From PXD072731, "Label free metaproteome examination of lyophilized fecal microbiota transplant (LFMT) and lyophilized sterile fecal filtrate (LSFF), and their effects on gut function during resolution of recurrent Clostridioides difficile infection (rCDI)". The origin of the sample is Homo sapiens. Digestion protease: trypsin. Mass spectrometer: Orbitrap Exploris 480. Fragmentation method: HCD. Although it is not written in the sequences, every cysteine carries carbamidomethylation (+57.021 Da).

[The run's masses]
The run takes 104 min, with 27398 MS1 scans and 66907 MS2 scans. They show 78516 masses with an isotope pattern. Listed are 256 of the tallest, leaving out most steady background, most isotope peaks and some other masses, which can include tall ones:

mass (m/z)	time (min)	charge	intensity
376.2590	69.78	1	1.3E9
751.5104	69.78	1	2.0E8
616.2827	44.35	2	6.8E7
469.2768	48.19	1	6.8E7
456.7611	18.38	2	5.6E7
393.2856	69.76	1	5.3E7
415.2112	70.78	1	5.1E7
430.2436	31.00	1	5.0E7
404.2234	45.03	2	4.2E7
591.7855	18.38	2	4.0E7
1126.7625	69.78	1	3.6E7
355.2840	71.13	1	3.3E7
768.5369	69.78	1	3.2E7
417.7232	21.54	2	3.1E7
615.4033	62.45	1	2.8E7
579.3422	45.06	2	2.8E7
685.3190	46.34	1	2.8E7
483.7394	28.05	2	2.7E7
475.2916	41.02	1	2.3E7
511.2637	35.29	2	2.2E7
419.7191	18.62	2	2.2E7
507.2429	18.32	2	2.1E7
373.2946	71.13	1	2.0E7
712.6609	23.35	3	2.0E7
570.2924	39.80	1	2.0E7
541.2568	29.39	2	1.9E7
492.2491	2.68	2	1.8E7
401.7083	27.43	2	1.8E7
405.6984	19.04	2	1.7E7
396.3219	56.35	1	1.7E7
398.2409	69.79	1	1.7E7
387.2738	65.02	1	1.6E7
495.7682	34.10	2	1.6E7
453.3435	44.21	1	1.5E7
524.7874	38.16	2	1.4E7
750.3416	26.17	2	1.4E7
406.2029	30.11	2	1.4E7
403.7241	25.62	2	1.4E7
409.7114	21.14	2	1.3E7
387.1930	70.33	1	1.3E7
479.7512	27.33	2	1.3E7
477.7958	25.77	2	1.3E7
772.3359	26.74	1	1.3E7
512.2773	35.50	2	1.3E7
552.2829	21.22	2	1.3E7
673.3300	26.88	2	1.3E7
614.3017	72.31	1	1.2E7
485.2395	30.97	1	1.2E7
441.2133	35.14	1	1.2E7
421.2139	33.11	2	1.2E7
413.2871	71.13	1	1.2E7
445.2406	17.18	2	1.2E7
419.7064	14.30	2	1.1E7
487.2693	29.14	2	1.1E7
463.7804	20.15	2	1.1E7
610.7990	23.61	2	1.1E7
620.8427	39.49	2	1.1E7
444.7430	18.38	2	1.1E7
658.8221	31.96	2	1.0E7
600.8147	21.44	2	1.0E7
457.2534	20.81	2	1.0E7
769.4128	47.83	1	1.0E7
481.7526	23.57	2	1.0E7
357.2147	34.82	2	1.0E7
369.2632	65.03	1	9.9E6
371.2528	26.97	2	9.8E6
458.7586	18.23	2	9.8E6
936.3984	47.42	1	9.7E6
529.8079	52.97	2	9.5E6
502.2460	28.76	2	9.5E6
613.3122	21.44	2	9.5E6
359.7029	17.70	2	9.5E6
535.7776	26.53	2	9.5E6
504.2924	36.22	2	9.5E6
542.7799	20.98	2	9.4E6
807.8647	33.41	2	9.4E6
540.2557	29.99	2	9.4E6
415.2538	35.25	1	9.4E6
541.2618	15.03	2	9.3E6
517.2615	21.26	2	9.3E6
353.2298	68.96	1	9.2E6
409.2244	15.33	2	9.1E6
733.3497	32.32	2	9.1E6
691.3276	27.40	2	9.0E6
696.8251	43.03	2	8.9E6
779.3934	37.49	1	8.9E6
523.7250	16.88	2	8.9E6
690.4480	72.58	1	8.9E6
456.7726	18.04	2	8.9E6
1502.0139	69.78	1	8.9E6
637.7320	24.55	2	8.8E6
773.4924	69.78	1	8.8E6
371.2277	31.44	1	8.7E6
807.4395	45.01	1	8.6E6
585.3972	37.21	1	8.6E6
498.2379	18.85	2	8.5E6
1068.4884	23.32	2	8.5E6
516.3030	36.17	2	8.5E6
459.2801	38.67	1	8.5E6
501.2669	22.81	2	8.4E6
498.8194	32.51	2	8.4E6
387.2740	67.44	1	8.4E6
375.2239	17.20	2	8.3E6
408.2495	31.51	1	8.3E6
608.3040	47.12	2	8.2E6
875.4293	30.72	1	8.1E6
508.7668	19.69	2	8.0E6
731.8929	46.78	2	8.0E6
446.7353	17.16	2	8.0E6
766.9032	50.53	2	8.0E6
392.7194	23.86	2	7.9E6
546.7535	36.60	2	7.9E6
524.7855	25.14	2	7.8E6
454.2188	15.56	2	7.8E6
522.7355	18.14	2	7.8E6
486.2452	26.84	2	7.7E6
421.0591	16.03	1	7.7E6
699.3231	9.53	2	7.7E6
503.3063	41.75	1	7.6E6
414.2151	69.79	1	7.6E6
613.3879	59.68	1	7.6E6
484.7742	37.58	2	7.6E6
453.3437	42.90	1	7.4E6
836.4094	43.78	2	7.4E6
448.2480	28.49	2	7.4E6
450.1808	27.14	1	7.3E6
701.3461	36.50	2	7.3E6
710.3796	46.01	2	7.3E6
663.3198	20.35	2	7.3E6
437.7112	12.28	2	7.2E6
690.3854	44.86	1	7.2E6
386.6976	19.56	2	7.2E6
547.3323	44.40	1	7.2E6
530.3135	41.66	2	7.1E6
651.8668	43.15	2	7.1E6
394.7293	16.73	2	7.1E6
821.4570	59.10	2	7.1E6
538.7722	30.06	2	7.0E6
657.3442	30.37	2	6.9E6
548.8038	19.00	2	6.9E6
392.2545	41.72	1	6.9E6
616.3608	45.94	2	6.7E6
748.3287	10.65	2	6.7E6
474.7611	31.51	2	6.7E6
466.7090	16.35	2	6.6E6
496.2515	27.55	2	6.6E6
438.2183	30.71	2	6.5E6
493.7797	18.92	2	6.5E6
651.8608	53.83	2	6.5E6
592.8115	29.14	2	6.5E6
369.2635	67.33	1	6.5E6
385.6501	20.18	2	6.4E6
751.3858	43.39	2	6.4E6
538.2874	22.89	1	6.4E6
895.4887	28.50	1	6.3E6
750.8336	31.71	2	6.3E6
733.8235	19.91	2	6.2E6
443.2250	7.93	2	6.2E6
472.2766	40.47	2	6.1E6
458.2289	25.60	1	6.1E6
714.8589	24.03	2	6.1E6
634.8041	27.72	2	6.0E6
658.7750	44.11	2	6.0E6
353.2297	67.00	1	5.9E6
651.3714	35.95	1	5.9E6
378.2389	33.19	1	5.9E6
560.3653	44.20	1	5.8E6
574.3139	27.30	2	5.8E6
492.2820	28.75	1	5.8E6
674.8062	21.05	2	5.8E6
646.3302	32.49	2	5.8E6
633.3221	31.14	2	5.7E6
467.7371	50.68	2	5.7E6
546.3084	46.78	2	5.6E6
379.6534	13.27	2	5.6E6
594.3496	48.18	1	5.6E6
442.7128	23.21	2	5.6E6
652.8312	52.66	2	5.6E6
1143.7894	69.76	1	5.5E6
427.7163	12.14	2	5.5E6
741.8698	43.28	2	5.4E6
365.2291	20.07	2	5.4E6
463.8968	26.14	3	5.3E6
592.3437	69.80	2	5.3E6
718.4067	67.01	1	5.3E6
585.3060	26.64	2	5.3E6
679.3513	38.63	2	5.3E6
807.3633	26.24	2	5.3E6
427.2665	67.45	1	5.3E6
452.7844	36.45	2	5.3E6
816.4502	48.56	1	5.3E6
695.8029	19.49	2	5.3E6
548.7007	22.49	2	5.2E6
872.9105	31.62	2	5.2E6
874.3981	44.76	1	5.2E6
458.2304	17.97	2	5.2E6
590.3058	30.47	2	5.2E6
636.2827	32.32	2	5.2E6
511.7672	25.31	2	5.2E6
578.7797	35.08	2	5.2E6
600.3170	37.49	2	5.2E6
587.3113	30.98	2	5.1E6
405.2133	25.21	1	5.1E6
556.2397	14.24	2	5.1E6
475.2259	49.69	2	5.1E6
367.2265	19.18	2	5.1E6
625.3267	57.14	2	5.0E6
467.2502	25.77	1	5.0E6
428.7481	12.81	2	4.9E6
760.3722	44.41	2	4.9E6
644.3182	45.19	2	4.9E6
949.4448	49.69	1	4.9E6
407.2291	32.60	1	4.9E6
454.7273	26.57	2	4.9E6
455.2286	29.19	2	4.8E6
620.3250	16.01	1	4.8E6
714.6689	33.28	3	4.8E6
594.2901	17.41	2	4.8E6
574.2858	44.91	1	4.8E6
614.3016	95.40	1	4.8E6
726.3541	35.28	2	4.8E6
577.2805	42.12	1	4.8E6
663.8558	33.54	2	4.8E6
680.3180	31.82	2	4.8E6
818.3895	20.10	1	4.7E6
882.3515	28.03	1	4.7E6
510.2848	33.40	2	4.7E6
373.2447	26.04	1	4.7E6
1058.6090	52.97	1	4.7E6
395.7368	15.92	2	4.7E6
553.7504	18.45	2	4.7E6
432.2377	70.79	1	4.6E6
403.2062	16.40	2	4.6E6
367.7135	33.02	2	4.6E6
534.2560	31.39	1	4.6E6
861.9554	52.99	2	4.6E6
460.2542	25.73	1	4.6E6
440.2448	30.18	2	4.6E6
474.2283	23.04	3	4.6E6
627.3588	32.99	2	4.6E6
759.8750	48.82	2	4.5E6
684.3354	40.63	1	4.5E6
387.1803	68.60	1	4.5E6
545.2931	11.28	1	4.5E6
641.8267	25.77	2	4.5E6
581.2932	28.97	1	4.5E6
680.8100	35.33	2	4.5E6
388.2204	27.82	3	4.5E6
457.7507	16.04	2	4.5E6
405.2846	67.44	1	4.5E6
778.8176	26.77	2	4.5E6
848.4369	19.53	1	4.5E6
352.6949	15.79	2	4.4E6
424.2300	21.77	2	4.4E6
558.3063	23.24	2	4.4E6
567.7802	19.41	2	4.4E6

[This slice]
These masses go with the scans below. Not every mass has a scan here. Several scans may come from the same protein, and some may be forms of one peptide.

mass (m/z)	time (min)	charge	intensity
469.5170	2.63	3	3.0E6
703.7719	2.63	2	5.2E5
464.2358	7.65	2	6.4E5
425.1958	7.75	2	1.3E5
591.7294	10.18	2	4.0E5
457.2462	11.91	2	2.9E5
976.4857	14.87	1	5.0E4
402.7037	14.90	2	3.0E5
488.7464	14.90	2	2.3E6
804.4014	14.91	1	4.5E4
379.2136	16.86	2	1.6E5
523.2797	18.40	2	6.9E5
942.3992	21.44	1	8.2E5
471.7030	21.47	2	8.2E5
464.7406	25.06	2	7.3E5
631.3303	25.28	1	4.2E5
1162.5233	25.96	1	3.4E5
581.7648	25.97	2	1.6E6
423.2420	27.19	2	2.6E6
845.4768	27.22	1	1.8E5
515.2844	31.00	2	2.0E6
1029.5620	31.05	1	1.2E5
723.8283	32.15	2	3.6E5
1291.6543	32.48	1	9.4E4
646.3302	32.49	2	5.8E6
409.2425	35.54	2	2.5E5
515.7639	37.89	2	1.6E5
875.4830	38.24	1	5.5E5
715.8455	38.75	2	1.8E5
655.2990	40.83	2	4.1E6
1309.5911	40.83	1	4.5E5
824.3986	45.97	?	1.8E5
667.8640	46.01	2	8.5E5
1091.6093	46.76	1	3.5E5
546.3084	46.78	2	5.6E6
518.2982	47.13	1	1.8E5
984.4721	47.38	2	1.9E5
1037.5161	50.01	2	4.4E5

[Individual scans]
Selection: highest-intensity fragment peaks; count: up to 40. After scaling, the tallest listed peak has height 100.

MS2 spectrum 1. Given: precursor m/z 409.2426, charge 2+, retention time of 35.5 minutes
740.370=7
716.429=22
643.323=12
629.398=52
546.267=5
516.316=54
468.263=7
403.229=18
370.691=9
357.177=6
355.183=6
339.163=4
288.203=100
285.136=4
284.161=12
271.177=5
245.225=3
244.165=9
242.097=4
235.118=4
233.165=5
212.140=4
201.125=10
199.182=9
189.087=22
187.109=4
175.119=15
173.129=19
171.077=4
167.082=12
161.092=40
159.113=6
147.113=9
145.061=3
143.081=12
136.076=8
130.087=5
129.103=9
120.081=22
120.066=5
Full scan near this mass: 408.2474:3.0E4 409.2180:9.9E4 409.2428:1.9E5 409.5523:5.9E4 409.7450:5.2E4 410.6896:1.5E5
Ion assignments:
- 175.12: y1
- 288.20: y2
- 403.23: y3
- 516.32: y4
- 629.40: y5
- 716.43: y6
- 189.09: b2
- 271.18: y2-NH3
- 171.08: b2-H2O
- 284.16: b3-H2O
- 161.09: a2
- 173.13: int SI-CO
- 201.13: int SI
Plausible peptides:
1. TSILDLR 0.99
From: Calcium-activated chloride channel regulator 1 (CLCA1, A8K7I4) (or a close relative)

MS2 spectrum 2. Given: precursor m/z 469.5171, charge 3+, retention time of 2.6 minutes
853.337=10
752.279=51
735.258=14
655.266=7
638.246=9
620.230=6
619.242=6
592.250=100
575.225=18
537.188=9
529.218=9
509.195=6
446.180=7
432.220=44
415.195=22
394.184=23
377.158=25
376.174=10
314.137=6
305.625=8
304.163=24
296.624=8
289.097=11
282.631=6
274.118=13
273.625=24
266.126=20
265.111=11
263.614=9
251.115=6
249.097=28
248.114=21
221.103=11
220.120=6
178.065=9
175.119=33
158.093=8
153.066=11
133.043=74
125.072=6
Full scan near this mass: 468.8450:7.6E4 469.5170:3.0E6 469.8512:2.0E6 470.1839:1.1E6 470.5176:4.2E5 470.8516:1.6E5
Ion assignments:
- 175.12: y1
- 304.16: y2
- 432.22: y3
- 592.25: y4
- 296.62: y4++
- 752.28: y5
- 853.34: y6
- 266.13: b2
- 394.18: b3
- 655.27: b5
- 158.09: y1-NH3
- 415.20: y3-NH3
- 575.23: y4-NH3
- 735.26: y5-NH3
- 248.11: b2-H2O
- 249.10: b2-NH3
- 376.17: b3-H2O
- 377.16: b3-NH3
- 537.19: b4-NH3
- 638.25: b5-NH3
- 289.10: int QC
- 133.04: imm(C(cam))
Plausible peptides:
1. QHQCTCCQER 0.99
From: Mucin-5B (MUC5B, Q9HC84)

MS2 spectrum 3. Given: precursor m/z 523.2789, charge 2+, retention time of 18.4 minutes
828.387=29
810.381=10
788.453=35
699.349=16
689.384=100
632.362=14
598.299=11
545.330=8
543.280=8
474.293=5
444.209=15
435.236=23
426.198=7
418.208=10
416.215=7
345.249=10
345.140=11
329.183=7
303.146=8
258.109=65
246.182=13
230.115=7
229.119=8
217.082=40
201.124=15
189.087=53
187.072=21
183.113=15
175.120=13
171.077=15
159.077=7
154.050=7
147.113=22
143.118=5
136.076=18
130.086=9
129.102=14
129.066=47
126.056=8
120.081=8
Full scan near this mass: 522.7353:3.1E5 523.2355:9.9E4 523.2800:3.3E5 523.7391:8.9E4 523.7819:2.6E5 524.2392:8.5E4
Ion assignments:
- 147.11: y1
- 246.18: y2
- 345.25: y3
- 474.29: y4
- 545.33: y5
- 632.36: y6
- 689.38: y7
- 788.45: y8
- 129.07: b2
- 258.11: b3
- 129.10: y1-H2O
- 130.09: y1-NH3
- 230.12: a3
- 159.08: int SA
- 187.07: int GE
- 201.12: int EV-CO
- 229.12: int EV
- 345.14: int GSAE
Plausible peptides:
1. AGEVGSAEVVK 0.99
From: Adenosine deaminase (ADA, P00813)

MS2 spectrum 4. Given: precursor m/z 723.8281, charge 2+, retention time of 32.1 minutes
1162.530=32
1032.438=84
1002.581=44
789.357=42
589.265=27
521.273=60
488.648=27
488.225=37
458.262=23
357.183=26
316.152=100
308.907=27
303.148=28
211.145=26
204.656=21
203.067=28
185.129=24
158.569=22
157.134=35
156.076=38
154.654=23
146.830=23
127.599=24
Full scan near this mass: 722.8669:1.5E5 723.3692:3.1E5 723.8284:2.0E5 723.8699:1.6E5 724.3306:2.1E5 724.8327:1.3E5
Ion assignments:
- 156.08: y1
- 303.15: y2
- 488.23: y4
- 589.27: y5
- 789.36: y7
- 1032.44: y9
- 203.07: b2
- 316.15: b3
Plausible peptides:
1. SDLVNEEATGQFH 0.99
From: Cell adhesion molecule CEACAM1 (CEACAM1, P13688) (or a close relative)

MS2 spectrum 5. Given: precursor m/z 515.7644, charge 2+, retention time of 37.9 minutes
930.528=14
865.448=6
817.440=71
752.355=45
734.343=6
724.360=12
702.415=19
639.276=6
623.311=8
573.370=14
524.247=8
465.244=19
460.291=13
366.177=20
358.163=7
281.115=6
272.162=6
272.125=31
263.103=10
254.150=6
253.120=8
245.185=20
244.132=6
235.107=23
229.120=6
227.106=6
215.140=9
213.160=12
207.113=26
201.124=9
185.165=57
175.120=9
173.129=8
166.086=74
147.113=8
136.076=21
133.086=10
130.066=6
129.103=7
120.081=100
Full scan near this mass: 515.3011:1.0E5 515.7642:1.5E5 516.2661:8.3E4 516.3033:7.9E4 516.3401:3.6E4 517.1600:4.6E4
Ion assignments:
- 166.09: y1
- 229.12: b2
- 366.18: b3
- 465.24: b4
- 623.31: b6
- 752.36: b7
- 865.45: b8
- 734.34: b7-H2O
- 201.12: a2
- 724.36: a7
- 120.08: imm(F)
Plausible peptides:
1. IDHVTGEIF 0.99
From: Cadherin-17 (CDH17, Q12864)

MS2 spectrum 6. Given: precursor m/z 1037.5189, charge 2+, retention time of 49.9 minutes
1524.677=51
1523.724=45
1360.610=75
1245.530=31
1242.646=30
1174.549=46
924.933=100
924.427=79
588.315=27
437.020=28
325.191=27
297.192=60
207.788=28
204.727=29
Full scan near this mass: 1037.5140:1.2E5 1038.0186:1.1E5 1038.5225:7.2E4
Ion assignments:
- 588.32: y4
- 1174.55: y9
- 1360.61: y11
- 924.43: y16++
- 1242.65: b12
- 924.93: y16++ M+1
Plausible peptides:
1. IIPGGIYDADLNDEWVQR 0.80
2. none of these 0.20
From: Cystatin-S (CST4, P01036), if the peptide is right

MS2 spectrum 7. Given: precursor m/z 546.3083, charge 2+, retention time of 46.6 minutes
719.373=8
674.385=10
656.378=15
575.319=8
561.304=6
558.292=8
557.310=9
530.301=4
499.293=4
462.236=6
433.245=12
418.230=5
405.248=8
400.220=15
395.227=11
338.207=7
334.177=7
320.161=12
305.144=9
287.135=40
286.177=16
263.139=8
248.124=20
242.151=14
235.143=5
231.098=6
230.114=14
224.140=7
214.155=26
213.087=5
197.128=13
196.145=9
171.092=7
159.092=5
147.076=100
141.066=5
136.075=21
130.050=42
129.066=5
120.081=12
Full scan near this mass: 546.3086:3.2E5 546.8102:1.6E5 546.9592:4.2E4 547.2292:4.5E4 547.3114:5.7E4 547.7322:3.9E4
Ion assignments:
- 147.08: y1
- 248.12: y2
- 305.14: y3
- 418.23: y4
- 242.15: b2
- 575.32: b5
- 674.39: b6
- 129.07: y1-H2O
- 130.05: y1-NH3
- 230.11: y2-H2O
- 231.10: y2-NH3
- 287.14: y3-H2O
- 400.22: y4-H2O
- 499.29: y5-H2O
- 719.37: y7-H2O
- 224.14: b2-H2O
- 338.21: b3-NH3
- 395.23: b4-NH3
- 557.31: b5-H2O
- 558.29: b5-NH3
- 656.38: b6-H2O
- 214.16: a2
- 235.14: int YV-CO
- 263.14: int YV
- 320.16: int GYV
- 334.18: int IGY
- 433.25: int IGYV
- 136.08: imm(Y)
Plausible peptides:
1. QIIGYVIGTQ 0.99
From: Cell adhesion molecule CEACAM5 (CEACAM5, P06731)

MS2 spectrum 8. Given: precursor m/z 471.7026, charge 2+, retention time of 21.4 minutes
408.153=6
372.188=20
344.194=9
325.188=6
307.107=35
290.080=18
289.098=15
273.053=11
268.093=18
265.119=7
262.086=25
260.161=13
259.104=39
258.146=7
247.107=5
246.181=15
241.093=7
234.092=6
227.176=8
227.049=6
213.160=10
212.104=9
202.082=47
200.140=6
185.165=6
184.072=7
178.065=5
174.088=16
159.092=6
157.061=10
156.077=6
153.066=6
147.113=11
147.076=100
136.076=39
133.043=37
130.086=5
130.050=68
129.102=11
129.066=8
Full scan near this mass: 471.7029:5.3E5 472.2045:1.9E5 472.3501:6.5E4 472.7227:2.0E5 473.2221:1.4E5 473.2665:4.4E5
Ion assignments:
- 147.08: y1
- 307.11: y2
- 408.15: y3
- 202.08: b2
- 259.10: b3
- 372.19: b4
- 129.07: y1-H2O
- 130.05: y1-NH3
- 289.10: y2-H2O
- 290.08: y2-NH3
- 184.07: b2-H2O
- 241.09: b3-H2O
- 174.09: a2
- 344.19: a4
- 234.09: int TC-CO
- 247.11: int YT-H2O
- 258.15: int SGL
- 262.09: int TC
- 265.12: int YT
- 133.04: imm(C(cam))
- 136.08: imm(Y)
Plausible peptides:
1. NSGLYTCQ 0.99
From: Cell adhesion molecule CEACAM5 (CEACAM5, P06731)

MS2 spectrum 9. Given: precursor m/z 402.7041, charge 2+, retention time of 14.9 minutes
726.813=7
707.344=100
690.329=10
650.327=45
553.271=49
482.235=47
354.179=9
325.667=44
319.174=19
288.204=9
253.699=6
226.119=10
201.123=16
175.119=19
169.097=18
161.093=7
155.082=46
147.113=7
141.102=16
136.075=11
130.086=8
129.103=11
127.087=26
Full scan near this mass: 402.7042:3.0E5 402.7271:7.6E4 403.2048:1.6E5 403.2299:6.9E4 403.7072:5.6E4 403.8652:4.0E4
Ion assignments:
- 175.12: y1
- 319.17: y3
- 482.24: y4
- 553.27: y5
- 650.33: y6
- 325.67: y6++
- 707.34: y7
- 354.18: y7++
- 155.08: b2
- 690.33: y7-NH3
- 127.09: a2
- 141.10: int PA-CO
- 169.10: int PA
- 226.12: int GPA
- 136.08: imm(Y)
Plausible peptides:
1. PGPAYSGR 0.99
From: Cell adhesion molecule CEACAM5 (CEACAM5, P06731) (or a close relative)

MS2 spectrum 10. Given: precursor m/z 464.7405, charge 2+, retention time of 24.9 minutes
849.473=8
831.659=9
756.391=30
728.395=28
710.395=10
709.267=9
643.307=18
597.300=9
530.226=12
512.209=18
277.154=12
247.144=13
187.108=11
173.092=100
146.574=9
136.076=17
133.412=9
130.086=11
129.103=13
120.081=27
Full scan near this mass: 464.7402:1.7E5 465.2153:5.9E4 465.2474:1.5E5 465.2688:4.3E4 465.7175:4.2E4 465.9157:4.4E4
Ion assignments:
- 173.09: y2
- 530.23: b4
- 643.31: b5
- 756.39: b6
- 512.21: b4-H2O
- 728.40: a6
Plausible peptides:
1. EEDRIIPG 0.65
2. none of these 0.35
From: Cystatin-SN (CST1, P01037), if the peptide is right

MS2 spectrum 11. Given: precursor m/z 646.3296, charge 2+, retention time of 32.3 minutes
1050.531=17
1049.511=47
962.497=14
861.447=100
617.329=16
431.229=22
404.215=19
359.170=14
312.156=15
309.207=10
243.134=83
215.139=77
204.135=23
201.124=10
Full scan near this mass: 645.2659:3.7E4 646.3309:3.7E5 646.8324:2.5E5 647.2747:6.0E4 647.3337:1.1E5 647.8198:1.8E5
Ion assignments:
- 204.14: y2
- 404.22: y4
- 617.33: y6
- 861.45: y8
- 431.23: y8++
- 962.50: y9
- 243.13: b2
- 312.16: b3-H2O
- 215.14: a2
- 359.17: int PFN
Plausible peptides:
1. IESTPFNVAEGK 0.99
From: Cell adhesion molecule CEACAM5 (CEACAM5, P06731) (or a close relative)

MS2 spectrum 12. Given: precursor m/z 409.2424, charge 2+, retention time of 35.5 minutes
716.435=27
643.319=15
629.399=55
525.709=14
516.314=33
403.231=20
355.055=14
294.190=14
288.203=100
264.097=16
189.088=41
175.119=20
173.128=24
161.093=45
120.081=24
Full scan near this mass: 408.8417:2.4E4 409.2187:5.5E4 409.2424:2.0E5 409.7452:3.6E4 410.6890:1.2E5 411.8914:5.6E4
Same precursor as scan 1 and at about the same time. Recurring here: scan 1's b2, y1, y2, y3, y4, y5 and y6.
Ion assignments:
- 175.12: y1
- 288.20: y2
- 403.23: y3
- 516.31: y4
- 629.40: y5
- 716.44: y6
- 189.09: b2
- 161.09: a2
Plausible peptides:
1. TSILDLR 0.99
From: Calcium-activated chloride channel regulator 1 (CLCA1, A8K7I4) (or a close relative)

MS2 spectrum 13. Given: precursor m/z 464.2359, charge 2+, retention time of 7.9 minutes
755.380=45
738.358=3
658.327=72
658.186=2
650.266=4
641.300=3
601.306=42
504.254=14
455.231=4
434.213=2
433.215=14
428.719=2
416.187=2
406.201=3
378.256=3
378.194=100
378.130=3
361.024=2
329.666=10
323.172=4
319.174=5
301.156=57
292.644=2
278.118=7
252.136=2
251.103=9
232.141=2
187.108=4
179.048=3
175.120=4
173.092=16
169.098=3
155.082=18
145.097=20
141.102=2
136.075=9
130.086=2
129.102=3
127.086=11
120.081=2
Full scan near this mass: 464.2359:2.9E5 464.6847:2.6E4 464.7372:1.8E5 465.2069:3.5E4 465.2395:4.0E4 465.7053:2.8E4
Ion assignments:
- 175.12: y1
- 232.14: y2
- 319.17: y3
- 433.22: y4
- 504.25: y5
- 601.31: y6
- 301.16: y6++
- 658.33: y7
- 329.67: y7++
- 755.38: y8
- 378.19: y8++
- 428.72: y9++
- 173.09: b2
- 416.19: y4-NH3
- 292.64: y6-NH3++
- 641.30: y7-NH3
- 738.36: y8-NH3
- 155.08: b2-H2O
- 252.14: b3-H2O
- 145.10: a2
- 455.23: prec-H2O++
- 141.10: int PA-CO
- 169.10: int PA
- 323.17: int PGPA
Plausible peptides:
1. ATPGPANSGR 0.99
From: Cell adhesion molecule CEACAM1 (CEACAM1, P13688)

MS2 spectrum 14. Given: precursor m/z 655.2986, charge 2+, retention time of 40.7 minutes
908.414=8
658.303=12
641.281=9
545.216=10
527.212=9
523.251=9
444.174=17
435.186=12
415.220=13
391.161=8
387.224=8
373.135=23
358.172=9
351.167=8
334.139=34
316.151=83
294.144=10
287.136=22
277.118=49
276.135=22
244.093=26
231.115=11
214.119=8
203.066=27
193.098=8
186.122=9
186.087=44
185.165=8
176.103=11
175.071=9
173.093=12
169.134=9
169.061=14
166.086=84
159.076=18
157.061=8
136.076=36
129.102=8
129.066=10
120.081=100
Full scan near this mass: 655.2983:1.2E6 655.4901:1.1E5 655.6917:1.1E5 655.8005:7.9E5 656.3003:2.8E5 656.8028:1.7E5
Against scan 4, this peptide measures about 137.06 Da lighter. Shared peaks include scan 4's b2 and b3. Shifted by that mass: scan 4's y2 to 166.09 (y1 here), y4 to 351.17 (y3 here).
Ion assignments:
- 166.09: y1
- 294.14: y2
- 351.17: y3
- 523.25: y5
- 203.07: b2
- 316.15: b3
- 415.22: b4
- 658.30: b6
- 276.14: y2-H2O
- 277.12: y2-NH3
- 334.14: y3-NH3
- 435.19: y4-NH3
- 641.28: b6-NH3
- 175.07: a2
- 387.22: a4
- 159.08: int TG
- 173.09: int AT
- 186.09: int GQ
- 186.12: int VN-CO
- 214.12: int VN
- 244.09: int NE
- 287.14: int TGQ
- 358.17: int ATGQ
- 373.14: int NEE
- 444.17: int NEEA
- 120.08: imm(F)
Plausible peptides:
1. SDLVNEEATGQF 0.99
From: Cell adhesion molecule CEACAM5 (CEACAM5, P06731) (or a close relative)

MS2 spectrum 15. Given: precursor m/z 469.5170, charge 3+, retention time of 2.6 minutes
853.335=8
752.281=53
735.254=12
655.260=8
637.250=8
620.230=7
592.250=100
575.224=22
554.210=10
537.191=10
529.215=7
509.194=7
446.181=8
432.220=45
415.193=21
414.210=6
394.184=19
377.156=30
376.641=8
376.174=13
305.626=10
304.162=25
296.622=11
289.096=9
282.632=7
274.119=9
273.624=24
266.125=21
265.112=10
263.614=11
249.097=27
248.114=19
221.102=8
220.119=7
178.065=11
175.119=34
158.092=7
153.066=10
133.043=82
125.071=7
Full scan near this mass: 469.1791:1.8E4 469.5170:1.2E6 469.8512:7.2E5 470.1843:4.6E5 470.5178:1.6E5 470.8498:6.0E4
The same precursor as scan 2 and at about the same time. The peaks in common include scan 2's b3, b5, y1, y2, y3, y4, y5 and y6.
Ion assignments:
- 175.12: y1
- 304.16: y2
- 432.22: y3
- 592.25: y4
- 752.28: y5
- 376.64: y5++
- 853.34: y6
- 266.13: b2
- 394.18: b3
- 554.21: b4
- 655.26: b5
- 158.09: y1-NH3
- 414.21: y3-H2O
- 415.19: y3-NH3
- 575.22: y4-NH3
- 735.25: y5-NH3
- 248.11: b2-H2O
- 249.10: b2-NH3
- 376.17: b3-H2O
- 377.16: b3-NH3
- 537.19: b4-NH3
- 637.25: b5-H2O
- 289.10: int QC
- 133.04: imm(C(cam))
Plausible peptides:
1. QHQCTCCQER 0.99
From: Mucin-5B (MUC5B, Q9HC84)

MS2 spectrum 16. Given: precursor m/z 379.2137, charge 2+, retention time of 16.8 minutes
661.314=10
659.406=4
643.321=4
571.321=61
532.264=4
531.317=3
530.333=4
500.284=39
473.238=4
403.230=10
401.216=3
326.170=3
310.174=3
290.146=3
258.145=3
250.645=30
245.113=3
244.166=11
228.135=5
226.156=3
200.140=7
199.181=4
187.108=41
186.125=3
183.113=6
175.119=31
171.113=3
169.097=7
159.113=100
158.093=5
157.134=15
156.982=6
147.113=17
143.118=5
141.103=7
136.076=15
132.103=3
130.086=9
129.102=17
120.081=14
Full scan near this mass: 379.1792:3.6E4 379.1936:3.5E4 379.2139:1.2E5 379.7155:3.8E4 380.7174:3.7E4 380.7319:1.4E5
Ion assignments:
- 175.12: y1
- 290.15: y2
- 403.23: y3
- 500.28: y4
- 250.65: y4++
- 571.32: y5
- 187.11: b2
- 258.15: b3
- 158.09: y1-NH3
- 169.10: b2-H2O
- 159.11: a2
- 143.12: int VA-CO
- 171.11: int VA
- 326.17: int PLD
Plausible peptides:
1. SVAPLDR 0.98
From: Cadherin-17 (CDH17, Q12864)

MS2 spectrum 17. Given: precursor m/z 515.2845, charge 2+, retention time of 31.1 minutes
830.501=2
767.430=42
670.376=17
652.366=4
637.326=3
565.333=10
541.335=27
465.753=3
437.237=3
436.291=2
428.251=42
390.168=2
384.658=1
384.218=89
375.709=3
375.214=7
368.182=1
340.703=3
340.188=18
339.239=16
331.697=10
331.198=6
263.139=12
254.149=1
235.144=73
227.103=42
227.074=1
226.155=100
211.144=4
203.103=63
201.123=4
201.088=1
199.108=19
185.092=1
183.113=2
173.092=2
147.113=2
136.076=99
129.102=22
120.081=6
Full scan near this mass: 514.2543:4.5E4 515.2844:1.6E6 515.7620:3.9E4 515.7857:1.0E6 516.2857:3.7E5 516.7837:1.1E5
Ion assignments:
- 203.10: y2
- 331.20: y3
- 428.25: y4
- 541.34: y5
- 670.38: y6
- 767.43: y7
- 384.22: y7++
- 465.75: y8++
- 263.14: b2
- 185.09: y2-H2O
- 652.37: y6-H2O
- 375.21: y7-H2O++
- 375.71: y7-NH3++
- 235.14: a2
- 199.11: int PE-CO
- 211.14: int LP
- 226.16: int PK
- 227.10: int PE
- 339.24: int LPK
- 340.19: int PEL
- 390.17: int YPE
- 436.29: int LPKP
- 437.24: int PELP
- 565.33: int PELPK
- 136.08: imm(Y)
Plausible peptides:
1. VYPELPKPS 0.99
From: Cell adhesion molecule CEACAM5 (CEACAM5, P06731) (or a close relative)

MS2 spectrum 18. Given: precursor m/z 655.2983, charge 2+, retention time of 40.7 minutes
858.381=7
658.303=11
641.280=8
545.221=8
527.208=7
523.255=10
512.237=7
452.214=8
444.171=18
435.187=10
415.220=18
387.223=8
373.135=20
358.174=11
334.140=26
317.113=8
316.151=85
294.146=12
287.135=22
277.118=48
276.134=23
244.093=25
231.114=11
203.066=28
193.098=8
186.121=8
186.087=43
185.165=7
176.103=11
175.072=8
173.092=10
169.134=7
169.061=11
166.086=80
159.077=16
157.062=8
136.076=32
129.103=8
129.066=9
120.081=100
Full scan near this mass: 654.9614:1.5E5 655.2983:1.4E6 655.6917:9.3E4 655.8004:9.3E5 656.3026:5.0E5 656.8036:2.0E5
Same precursor as scan 14 and at about the same time. The peaks in common include that scan's b2, b3, b4, b6, y1, y2 and y5.
Ion assignments:
- 166.09: y1
- 294.15: y2
- 452.21: y4
- 523.26: y5
- 203.07: b2
- 316.15: b3
- 415.22: b4
- 658.30: b6
- 858.38: b8
- 276.13: y2-H2O
- 277.12: y2-NH3
- 334.14: y3-NH3
- 435.19: y4-NH3
- 512.24: b5-NH3
- 641.28: b6-NH3
- 175.07: a2
- 387.22: a4
- 159.08: int TG
- 173.09: int AT
- 186.09: int GQ
- 244.09: int NE
- 287.14: int TGQ
- 358.17: int ATGQ
- 373.14: int NEE
- 444.17: int NEEA
- 120.08: imm(F)
Plausible peptides:
1. SDLVNEEATGQF 0.99
From: Cell adhesion molecule CEACAM5 (CEACAM5, P06731) (or a close relative)

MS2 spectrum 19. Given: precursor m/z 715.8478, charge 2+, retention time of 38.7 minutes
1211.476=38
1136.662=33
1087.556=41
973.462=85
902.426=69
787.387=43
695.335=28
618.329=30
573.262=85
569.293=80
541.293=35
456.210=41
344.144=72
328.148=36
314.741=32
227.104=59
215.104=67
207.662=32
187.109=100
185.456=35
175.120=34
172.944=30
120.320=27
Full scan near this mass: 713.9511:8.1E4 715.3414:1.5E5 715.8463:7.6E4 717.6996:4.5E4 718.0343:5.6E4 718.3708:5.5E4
Ion assignments:
- 175.12: y1
- 573.26: y5
- 787.39: y7
- 902.43: y8
- 973.46: y9
- 215.10: b2
- 344.14: b3
- 187.11: a2
- 227.10: int PE
Plausible peptides:
1. DVELADTLPEGDR picked at isotope +1 0.99
From: Trehalase (TREH, O43280)

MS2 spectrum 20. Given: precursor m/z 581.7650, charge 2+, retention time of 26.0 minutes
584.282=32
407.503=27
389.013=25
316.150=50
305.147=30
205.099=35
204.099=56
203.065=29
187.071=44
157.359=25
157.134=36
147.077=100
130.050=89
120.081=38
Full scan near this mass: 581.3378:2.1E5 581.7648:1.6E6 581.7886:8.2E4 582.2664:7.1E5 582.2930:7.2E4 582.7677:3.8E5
Against scan 18, this peptide measures about 147.07 Da lighter. Shared peaks include scan 18's b2 and b3. Shifted by that mass: that scan's y2 to 147.08 (y1 here), y4 to 305.15 (y3 here).
Ion assignments:
- 147.08: y1
- 204.10: y2
- 305.15: y3
- 203.07: b2
- 316.15: b3
- 130.05: y1-NH3
- 187.07: y2-NH3
Plausible peptides:
1. SDLVNEEATGQ 0.99
From: Cell adhesion molecule CEACAM5 (CEACAM5, P06731) (or a close relative)

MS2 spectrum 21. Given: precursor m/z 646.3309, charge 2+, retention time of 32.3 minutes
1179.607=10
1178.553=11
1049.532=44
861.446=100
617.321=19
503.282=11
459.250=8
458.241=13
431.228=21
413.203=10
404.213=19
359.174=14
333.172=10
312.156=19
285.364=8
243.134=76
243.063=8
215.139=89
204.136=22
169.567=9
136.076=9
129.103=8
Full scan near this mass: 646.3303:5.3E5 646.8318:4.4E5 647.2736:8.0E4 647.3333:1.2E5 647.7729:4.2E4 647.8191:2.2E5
The same precursor as scan 11 and at about the same time. Shared peaks include that scan's b2, y2, y4, y6, y8 and y8++.
Ion assignments:
- 204.14: y2
- 333.17: y3
- 404.21: y4
- 503.28: y5
- 617.32: y6
- 861.45: y8
- 431.23: y8++
- 1049.53: y10
- 1178.55: y11
- 243.13: b2
- 129.10: y1-H2O
- 312.16: b3-H2O
- 413.20: b4-H2O
- 215.14: a2
- 359.17: int PFN
- 458.24: int PFNV
Plausible peptides:
1. IESTPFNVAEGK 0.99
From: Cell adhesion molecule CEACAM5 (CEACAM5, P06731) (or a close relative)

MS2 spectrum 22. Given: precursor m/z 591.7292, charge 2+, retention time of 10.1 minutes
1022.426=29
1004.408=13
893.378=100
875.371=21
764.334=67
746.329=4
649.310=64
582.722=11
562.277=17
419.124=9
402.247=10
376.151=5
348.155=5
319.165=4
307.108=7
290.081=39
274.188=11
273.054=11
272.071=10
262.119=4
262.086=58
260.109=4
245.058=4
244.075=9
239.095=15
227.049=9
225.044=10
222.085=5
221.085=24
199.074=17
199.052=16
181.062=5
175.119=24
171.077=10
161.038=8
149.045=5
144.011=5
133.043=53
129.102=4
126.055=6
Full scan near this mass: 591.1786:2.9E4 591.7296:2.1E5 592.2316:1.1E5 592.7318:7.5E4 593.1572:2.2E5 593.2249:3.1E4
Ion assignments:
- 175.12: y1
- 274.19: y2
- 402.25: y3
- 562.28: y4
- 649.31: y5
- 764.33: y6
- 893.38: y7
- 1022.43: y8
- 290.08: b2
- 419.12: b3
- 746.33: y6-H2O
- 875.37: y7-H2O
- 1004.41: y8-H2O
- 272.07: b2-H2O
- 133.04: a1
- 262.09: a2
- 582.72: prec-H2O++
Plausible peptides:
1. CEEDSCQVR 0.99
From: Mucin-5B (MUC5B, Q9HC84)

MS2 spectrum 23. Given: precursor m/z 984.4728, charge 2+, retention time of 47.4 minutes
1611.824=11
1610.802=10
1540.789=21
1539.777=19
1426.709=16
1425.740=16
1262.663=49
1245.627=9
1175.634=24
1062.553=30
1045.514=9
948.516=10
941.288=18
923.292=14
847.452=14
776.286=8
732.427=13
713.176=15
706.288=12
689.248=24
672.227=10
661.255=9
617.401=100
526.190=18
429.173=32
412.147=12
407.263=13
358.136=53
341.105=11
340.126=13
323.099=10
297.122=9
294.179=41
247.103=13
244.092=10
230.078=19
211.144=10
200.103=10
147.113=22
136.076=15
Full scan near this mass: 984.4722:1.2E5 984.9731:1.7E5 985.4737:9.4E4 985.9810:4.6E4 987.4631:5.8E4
Ion assignments:
- 147.11: y1
- 294.18: y2
- 407.26: y3
- 617.40: y5
- 732.43: y6
- 847.45: y7
- 948.52: y8
- 1062.55: y9
- 1175.63: y10
- 1262.66: y11
- 1425.74: y12
- 1539.78: y13
- 1610.80: y14
- 230.08: b2
- 358.14: b3
- 429.17: b4
- 706.29: b6
- 1045.51: y9-NH3
- 1245.63: y11-NH3
- 340.13: b3-H2O
- 341.11: b3-NH3
- 412.15: b4-NH3
- 526.19: b5-NH3
- 689.25: b6-NH3
- 776.29: b7-NH3
- 200.10: int QA
- 211.14: int PL
- 244.09: int DQ
- 136.08: imm(Y)
- 1540.79: y13 M+1
Plausible peptides:
1. NDQANYSLNTDDPLIFK 0.99
From: Adenosine deaminase (ADA, P00813)

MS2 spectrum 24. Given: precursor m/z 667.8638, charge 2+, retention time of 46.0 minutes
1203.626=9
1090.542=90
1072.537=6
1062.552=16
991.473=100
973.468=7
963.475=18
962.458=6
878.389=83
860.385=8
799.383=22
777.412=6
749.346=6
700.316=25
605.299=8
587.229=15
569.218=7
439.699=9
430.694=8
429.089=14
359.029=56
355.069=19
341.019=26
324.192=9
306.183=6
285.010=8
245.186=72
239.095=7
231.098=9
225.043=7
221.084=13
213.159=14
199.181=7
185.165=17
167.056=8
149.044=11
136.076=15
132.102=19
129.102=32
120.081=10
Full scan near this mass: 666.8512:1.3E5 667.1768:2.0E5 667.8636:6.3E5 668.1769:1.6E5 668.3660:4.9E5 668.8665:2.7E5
Ion assignments:
- 132.10: y1
- 245.19: y2
- 605.30: b5
- 749.35: b7
- 878.39: b8
- 439.70: b8++
- 991.47: b9
- 1090.54: b10
- 1203.63: b11
- 860.39: b8-H2O
- 430.69: b8-H2O++
- 973.47: b9-H2O
- 1072.54: b10-H2O
- 963.48: a9
- 1062.55: a10
- 185.17: int IV-CO
- 213.16: int IV
- 587.23: int PTDGSE
- 136.08: imm(Y)
Plausible peptides:
1. KYPTDGSEIVLL 0.99
From: Calcium-activated chloride channel regulator 1 (CLCA1, A8K7I4)

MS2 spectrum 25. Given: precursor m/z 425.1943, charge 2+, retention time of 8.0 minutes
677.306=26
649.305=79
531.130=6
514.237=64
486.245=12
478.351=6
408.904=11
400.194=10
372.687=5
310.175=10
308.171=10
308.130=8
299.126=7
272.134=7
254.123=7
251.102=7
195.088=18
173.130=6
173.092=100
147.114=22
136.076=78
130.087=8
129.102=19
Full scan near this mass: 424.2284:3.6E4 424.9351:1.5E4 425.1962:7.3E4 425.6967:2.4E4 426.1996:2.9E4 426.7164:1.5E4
Ion assignments:
- 173.09: y2
- 272.13: b2
- 400.19: b3
- 514.24: b4
- 677.31: b5
- 254.12: b2-H2O
- 486.25: a4
- 649.31: a5
- 136.08: imm(Y)
Plausible peptides:
1. RDQNYPG 0.90
From: Protease 1 (P15636, Achromobacter lyticus), a common contaminant

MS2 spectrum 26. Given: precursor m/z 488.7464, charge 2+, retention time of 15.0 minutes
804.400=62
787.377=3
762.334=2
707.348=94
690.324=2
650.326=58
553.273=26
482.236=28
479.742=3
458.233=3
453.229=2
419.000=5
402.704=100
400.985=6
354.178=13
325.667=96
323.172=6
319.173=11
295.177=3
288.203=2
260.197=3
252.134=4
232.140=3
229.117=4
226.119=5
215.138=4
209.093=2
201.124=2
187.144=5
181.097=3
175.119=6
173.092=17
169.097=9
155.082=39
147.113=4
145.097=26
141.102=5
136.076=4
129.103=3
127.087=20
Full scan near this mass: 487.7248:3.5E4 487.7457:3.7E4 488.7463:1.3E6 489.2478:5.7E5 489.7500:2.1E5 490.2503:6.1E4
Compared with scan 9, the neutral mass is about 172.08 Da heavier. The two peak together, so the shorter may have broken off the longer in the ion source. Recurring here: scan 9's y1, y3, y4, y5, y6, y6++, y7 and y7++.
Ion assignments:
- 175.12: y1
- 232.14: y2
- 319.17: y3
- 482.24: y4
- 553.27: y5
- 650.33: y6
- 325.67: y6++
- 707.35: y7
- 354.18: y7++
- 804.40: y8
- 402.70: y8++
- 453.23: y9++
- 173.09: b2
- 690.32: y7-NH3
- 787.38: y8-NH3
- 155.08: b2-H2O
- 252.13: b3-H2O
- 145.10: a2
- 479.74: prec-H2O++
- 141.10: int PA-CO
- 169.10: int PA
- 226.12: int GPA
- 323.17: int PGPA
- 136.08: imm(Y)
Plausible peptides:
1. ATPGPAYSGR 0.99
From: Cell adhesion molecule CEACAM5 (CEACAM5, P06731) (or a close relative)

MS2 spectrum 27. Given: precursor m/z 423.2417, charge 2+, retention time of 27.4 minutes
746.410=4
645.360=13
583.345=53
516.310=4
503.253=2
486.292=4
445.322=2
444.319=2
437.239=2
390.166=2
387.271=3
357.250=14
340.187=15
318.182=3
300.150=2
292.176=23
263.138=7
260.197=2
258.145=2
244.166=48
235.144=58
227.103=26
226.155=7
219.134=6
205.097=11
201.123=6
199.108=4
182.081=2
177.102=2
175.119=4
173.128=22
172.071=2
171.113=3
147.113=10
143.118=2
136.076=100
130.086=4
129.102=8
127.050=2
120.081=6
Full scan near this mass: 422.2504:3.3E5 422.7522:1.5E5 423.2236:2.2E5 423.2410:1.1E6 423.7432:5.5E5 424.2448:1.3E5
Relative to scan 17, the neutral mass is about 184.09 Da lighter. The peaks in common include that scan's b2. Shifted by that mass: scan 17's y3 to 147.11 (y1 here), y4 to 244.17 (y2 here), y5 to 357.25 (y3 here), y6 to 486.29 (y4 here), y7 to 583.35 (y5 here).
Ion assignments:
- 147.11: y1
- 244.17: y2
- 357.25: y3
- 486.29: y4
- 583.35: y5
- 292.18: y5++
- 746.41: y6
- 263.14: b2
- 129.10: y1-H2O
- 130.09: y1-NH3
- 226.16: y2-H2O
- 235.14: a2
- 199.11: int PE-CO
- 227.10: int PE
- 340.19: int PEL
- 390.17: int YPE
- 437.24: int PELP
- 503.25: int YPEL
- 136.08: imm(Y)
Plausible peptides:
1. VYPELPK 0.99
From: Cell adhesion molecule CEACAM5 (CEACAM5, P06731) (or a close relative)

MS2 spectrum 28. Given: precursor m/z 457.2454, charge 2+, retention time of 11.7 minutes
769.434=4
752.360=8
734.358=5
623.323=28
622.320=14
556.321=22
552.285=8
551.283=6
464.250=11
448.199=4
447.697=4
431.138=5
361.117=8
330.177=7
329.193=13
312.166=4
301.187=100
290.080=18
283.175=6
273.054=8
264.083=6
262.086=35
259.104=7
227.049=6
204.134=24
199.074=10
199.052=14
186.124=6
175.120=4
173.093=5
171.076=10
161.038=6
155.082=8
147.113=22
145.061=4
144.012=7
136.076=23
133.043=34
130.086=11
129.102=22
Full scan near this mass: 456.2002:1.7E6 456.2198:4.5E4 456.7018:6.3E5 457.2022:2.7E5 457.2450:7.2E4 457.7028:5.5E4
Ion assignments:
- 175.12: y1
- 329.19: y3
- 556.32: y5
- 769.43: y8
- 145.06: b2
- 259.10: b4
- 312.17: y3-NH3
Plausible peptides:
1. SGGGVVQPGR 0.80
2. none of these 0.20
From: Immunoglobulin heavy variable 3-30-3 (IGHV3-30-3, P0DP02) (or a close relative), if the peptide is right

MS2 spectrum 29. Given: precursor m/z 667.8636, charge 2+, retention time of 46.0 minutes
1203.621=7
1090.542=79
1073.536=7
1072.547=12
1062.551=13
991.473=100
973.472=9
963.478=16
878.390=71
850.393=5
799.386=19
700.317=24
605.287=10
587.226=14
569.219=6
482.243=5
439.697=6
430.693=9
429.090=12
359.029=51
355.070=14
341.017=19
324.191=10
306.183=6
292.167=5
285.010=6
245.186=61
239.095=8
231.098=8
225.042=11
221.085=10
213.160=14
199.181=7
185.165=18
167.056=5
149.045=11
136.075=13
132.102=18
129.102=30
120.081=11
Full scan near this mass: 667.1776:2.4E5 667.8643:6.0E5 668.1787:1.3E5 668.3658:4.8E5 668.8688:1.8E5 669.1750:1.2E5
Same precursor as scan 24 and at about the same time. Recurring here: scan 24's b5, b8, b8++, b9, b10, b11, y1 and y2.
Ion assignments:
- 132.10: y1
- 245.19: y2
- 292.17: b2
- 605.29: b5
- 878.39: b8
- 439.70: b8++
- 991.47: b9
- 1090.54: b10
- 1203.62: b11
- 430.69: b8-H2O++
- 850.39: a8
- 963.48: a9
- 1062.55: a10
- 185.17: int IV-CO
- 213.16: int IV
- 136.08: imm(Y)
Plausible peptides:
1. KYPTDGSEIVLL 0.99
From: Calcium-activated chloride channel regulator 1 (CLCA1, A8K7I4)

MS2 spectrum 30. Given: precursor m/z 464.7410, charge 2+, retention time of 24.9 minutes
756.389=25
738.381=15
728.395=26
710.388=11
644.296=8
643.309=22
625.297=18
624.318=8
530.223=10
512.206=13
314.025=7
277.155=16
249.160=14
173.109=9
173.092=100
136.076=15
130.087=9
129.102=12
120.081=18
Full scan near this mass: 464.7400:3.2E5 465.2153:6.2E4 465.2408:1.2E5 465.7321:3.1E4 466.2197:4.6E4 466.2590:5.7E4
Ion assignments:
- 173.09: y2
- 530.22: b4
- 643.31: b5
- 756.39: b6
- 512.21: b4-H2O
- 625.30: b5-H2O
- 738.38: b6-H2O
- 728.40: a6
Plausible peptides:
1. EEDRIIPG 0.80
2. none of these 0.20
From: Cystatin-SN (CST1, P01037), if the peptide is right

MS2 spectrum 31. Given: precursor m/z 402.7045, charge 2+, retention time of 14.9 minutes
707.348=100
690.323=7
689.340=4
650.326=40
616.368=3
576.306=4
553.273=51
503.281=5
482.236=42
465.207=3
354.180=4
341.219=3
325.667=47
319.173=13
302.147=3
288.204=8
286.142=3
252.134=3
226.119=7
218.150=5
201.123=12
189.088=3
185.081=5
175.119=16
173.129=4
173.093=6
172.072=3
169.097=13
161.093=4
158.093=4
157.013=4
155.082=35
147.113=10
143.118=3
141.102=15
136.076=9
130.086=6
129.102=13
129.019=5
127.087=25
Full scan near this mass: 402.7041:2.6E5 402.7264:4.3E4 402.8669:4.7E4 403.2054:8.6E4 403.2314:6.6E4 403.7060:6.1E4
The same precursor as scan 9 and at about the same time. The peaks in common include scan 9's y1, y3, y4, y5, y6, y6++, y7 and y7++.
Ion assignments:
- 175.12: y1
- 319.17: y3
- 482.24: y4
- 553.27: y5
- 650.33: y6
- 325.67: y6++
- 707.35: y7
- 354.18: y7++
- 155.08: b2
- 252.13: b3
- 158.09: y1-NH3
- 302.15: y3-NH3
- 465.21: y4-NH3
- 689.34: y7-H2O
- 690.32: y7-NH3
- 127.09: a2
- 141.10: int PA-CO
- 169.10: int PA
- 226.12: int GPA
- 136.08: imm(Y)
Plausible peptides:
1. PGPAYSGR 0.99
From: Cell adhesion molecule CEACAM5 (CEACAM5, P06731) (or a close relative)

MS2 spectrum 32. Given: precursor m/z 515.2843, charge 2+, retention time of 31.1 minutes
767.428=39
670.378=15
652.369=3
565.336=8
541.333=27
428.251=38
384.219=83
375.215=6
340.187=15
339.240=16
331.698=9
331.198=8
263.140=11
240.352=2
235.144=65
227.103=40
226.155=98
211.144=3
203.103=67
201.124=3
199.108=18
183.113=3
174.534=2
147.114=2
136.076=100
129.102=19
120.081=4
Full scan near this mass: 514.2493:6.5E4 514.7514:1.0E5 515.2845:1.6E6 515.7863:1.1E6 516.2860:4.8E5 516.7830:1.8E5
The same precursor as scan 17 and at about the same time. The peaks in common include scan 17's b2, y2, y3, y4, y5, y6, y7 and y7++.
Ion assignments:
- 203.10: y2
- 331.20: y3
- 428.25: y4
- 541.33: y5
- 670.38: y6
- 767.43: y7
- 384.22: y7++
- 263.14: b2
- 652.37: y6-H2O
- 375.22: y7-H2O++
- 235.14: a2
- 199.11: int PE-CO
- 211.14: int LP
- 226.16: int PK
- 227.10: int PE
- 339.24: int LPK
- 340.19: int PEL
- 565.34: int PELPK
- 136.08: imm(Y)
Plausible peptides:
1. VYPELPKPS 0.99
From: Cell adhesion molecule CEACAM5 (CEACAM5, P06731) (or a close relative)

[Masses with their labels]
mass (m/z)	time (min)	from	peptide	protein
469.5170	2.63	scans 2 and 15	QHQCTCCQER	MUC5B
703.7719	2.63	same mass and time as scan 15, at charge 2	QHQCTCCQER	MUC5B
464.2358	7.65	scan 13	ATPGPANSGR	CEACAM1
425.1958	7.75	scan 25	RDQNYPG	Protease 1 (P15636) of Achromobacter lyticus, a contaminant
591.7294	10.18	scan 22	CEEDSCQVR	MUC5B
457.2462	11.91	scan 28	SGGGVVQPGR (uncertain)	IGHV3-30-3 (or a close relative), if the peptide is right
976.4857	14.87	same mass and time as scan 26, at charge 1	ATPGPAYSGR	CEACAM5 (or a close relative)
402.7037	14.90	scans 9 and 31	PGPAYSGR	CEACAM5 (or a close relative)
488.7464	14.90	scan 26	ATPGPAYSGR	CEACAM5 (or a close relative)
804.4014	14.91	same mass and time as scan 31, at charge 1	PGPAYSGR	CEACAM5 (or a close relative)
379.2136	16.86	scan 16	SVAPLDR	CDH17
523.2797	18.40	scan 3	AGEVGSAEVVK	ADA
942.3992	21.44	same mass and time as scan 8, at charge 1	NSGLYTCQ	CEACAM5
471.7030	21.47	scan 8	NSGLYTCQ	CEACAM5
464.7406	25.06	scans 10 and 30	EEDRIIPG (uncertain)	CST1, if the peptide is right
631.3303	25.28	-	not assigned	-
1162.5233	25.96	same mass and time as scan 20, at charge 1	SDLVNEEATGQ	CEACAM5 (or a close relative)
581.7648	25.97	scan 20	SDLVNEEATGQ	CEACAM5 (or a close relative)
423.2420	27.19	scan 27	VYPELPK	CEACAM5 (or a close relative)
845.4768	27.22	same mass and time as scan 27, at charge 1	VYPELPK	CEACAM5 (or a close relative)
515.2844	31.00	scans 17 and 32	VYPELPKPS	CEACAM5 (or a close relative)
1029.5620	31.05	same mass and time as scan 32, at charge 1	VYPELPKPS	CEACAM5 (or a close relative)
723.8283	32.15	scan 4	SDLVNEEATGQFH	CEACAM1 (or a close relative)
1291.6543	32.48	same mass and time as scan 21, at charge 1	IESTPFNVAEGK	CEACAM5 (or a close relative)
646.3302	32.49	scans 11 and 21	IESTPFNVAEGK	CEACAM5 (or a close relative)
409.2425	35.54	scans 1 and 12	TSILDLR	CLCA1 (or a close relative)
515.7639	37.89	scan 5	IDHVTGEIF	CDH17
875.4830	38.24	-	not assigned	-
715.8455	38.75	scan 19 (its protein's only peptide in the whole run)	DVELADTLPEGDR picked at isotope +1	TREH (rests on one peptide)
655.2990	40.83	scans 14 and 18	SDLVNEEATGQF	CEACAM5 (or a close relative)
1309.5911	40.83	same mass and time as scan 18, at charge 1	SDLVNEEATGQF	CEACAM5 (or a close relative)
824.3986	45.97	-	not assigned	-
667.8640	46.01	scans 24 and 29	KYPTDGSEIVLL	CLCA1
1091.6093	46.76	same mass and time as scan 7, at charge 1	QIIGYVIGTQ	CEACAM5
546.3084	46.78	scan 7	QIIGYVIGTQ	CEACAM5
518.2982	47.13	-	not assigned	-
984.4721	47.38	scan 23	NDQANYSLNTDDPLIFK	ADA
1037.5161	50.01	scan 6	IIPGGIYDADLNDEWVQR (uncertain)	CST4, if the peptide is right

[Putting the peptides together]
- Scans 1, 12, 24 and 29: 2 peptides of Calcium-activated chloride channel regulator 1 (CLCA1, A8K7I4). These scans cover residues 399-410 and 794-800 of its 914 residues. 1 of the peptides could also come from a close relative.
- Scans 2, 15 and 22: 2 peptides of Mucin-5B (MUC5B, Q9HC84). These scans cover residues 5653-5661 and 5699-5708 of its 5762 residues.
- Scans 3 and 23: 2 peptides of Adenosine deaminase (ADA, P00813). These scans cover residues 215-225 and 285-301 of its 363 residues.
- Scans 4 and 13: 2 peptides of Cell adhesion molecule CEACAM1 (CEACAM1, P13688). These scans cover residues 89-98 and 127-139 of its 526 residues. 1 of the peptides could also come from a close relative.
- Scans 5 and 16: 2 peptides of Cadherin-17 (CDH17, Q12864). These scans cover residues 612-627 of its 832 residues.
- Scans 7, 8, 9, 11, 14, 17, 18, 20, 21, 26, 27, 31 and 32: 9 peptides of Cell adhesion molecule CEACAM5 (CEACAM5, P06731). These scans cover residues 38-49, 78-87, 89-98, 127-138, 140-148 and 471-478 of its 702 residues. 7 of the peptides could also come from a close relative.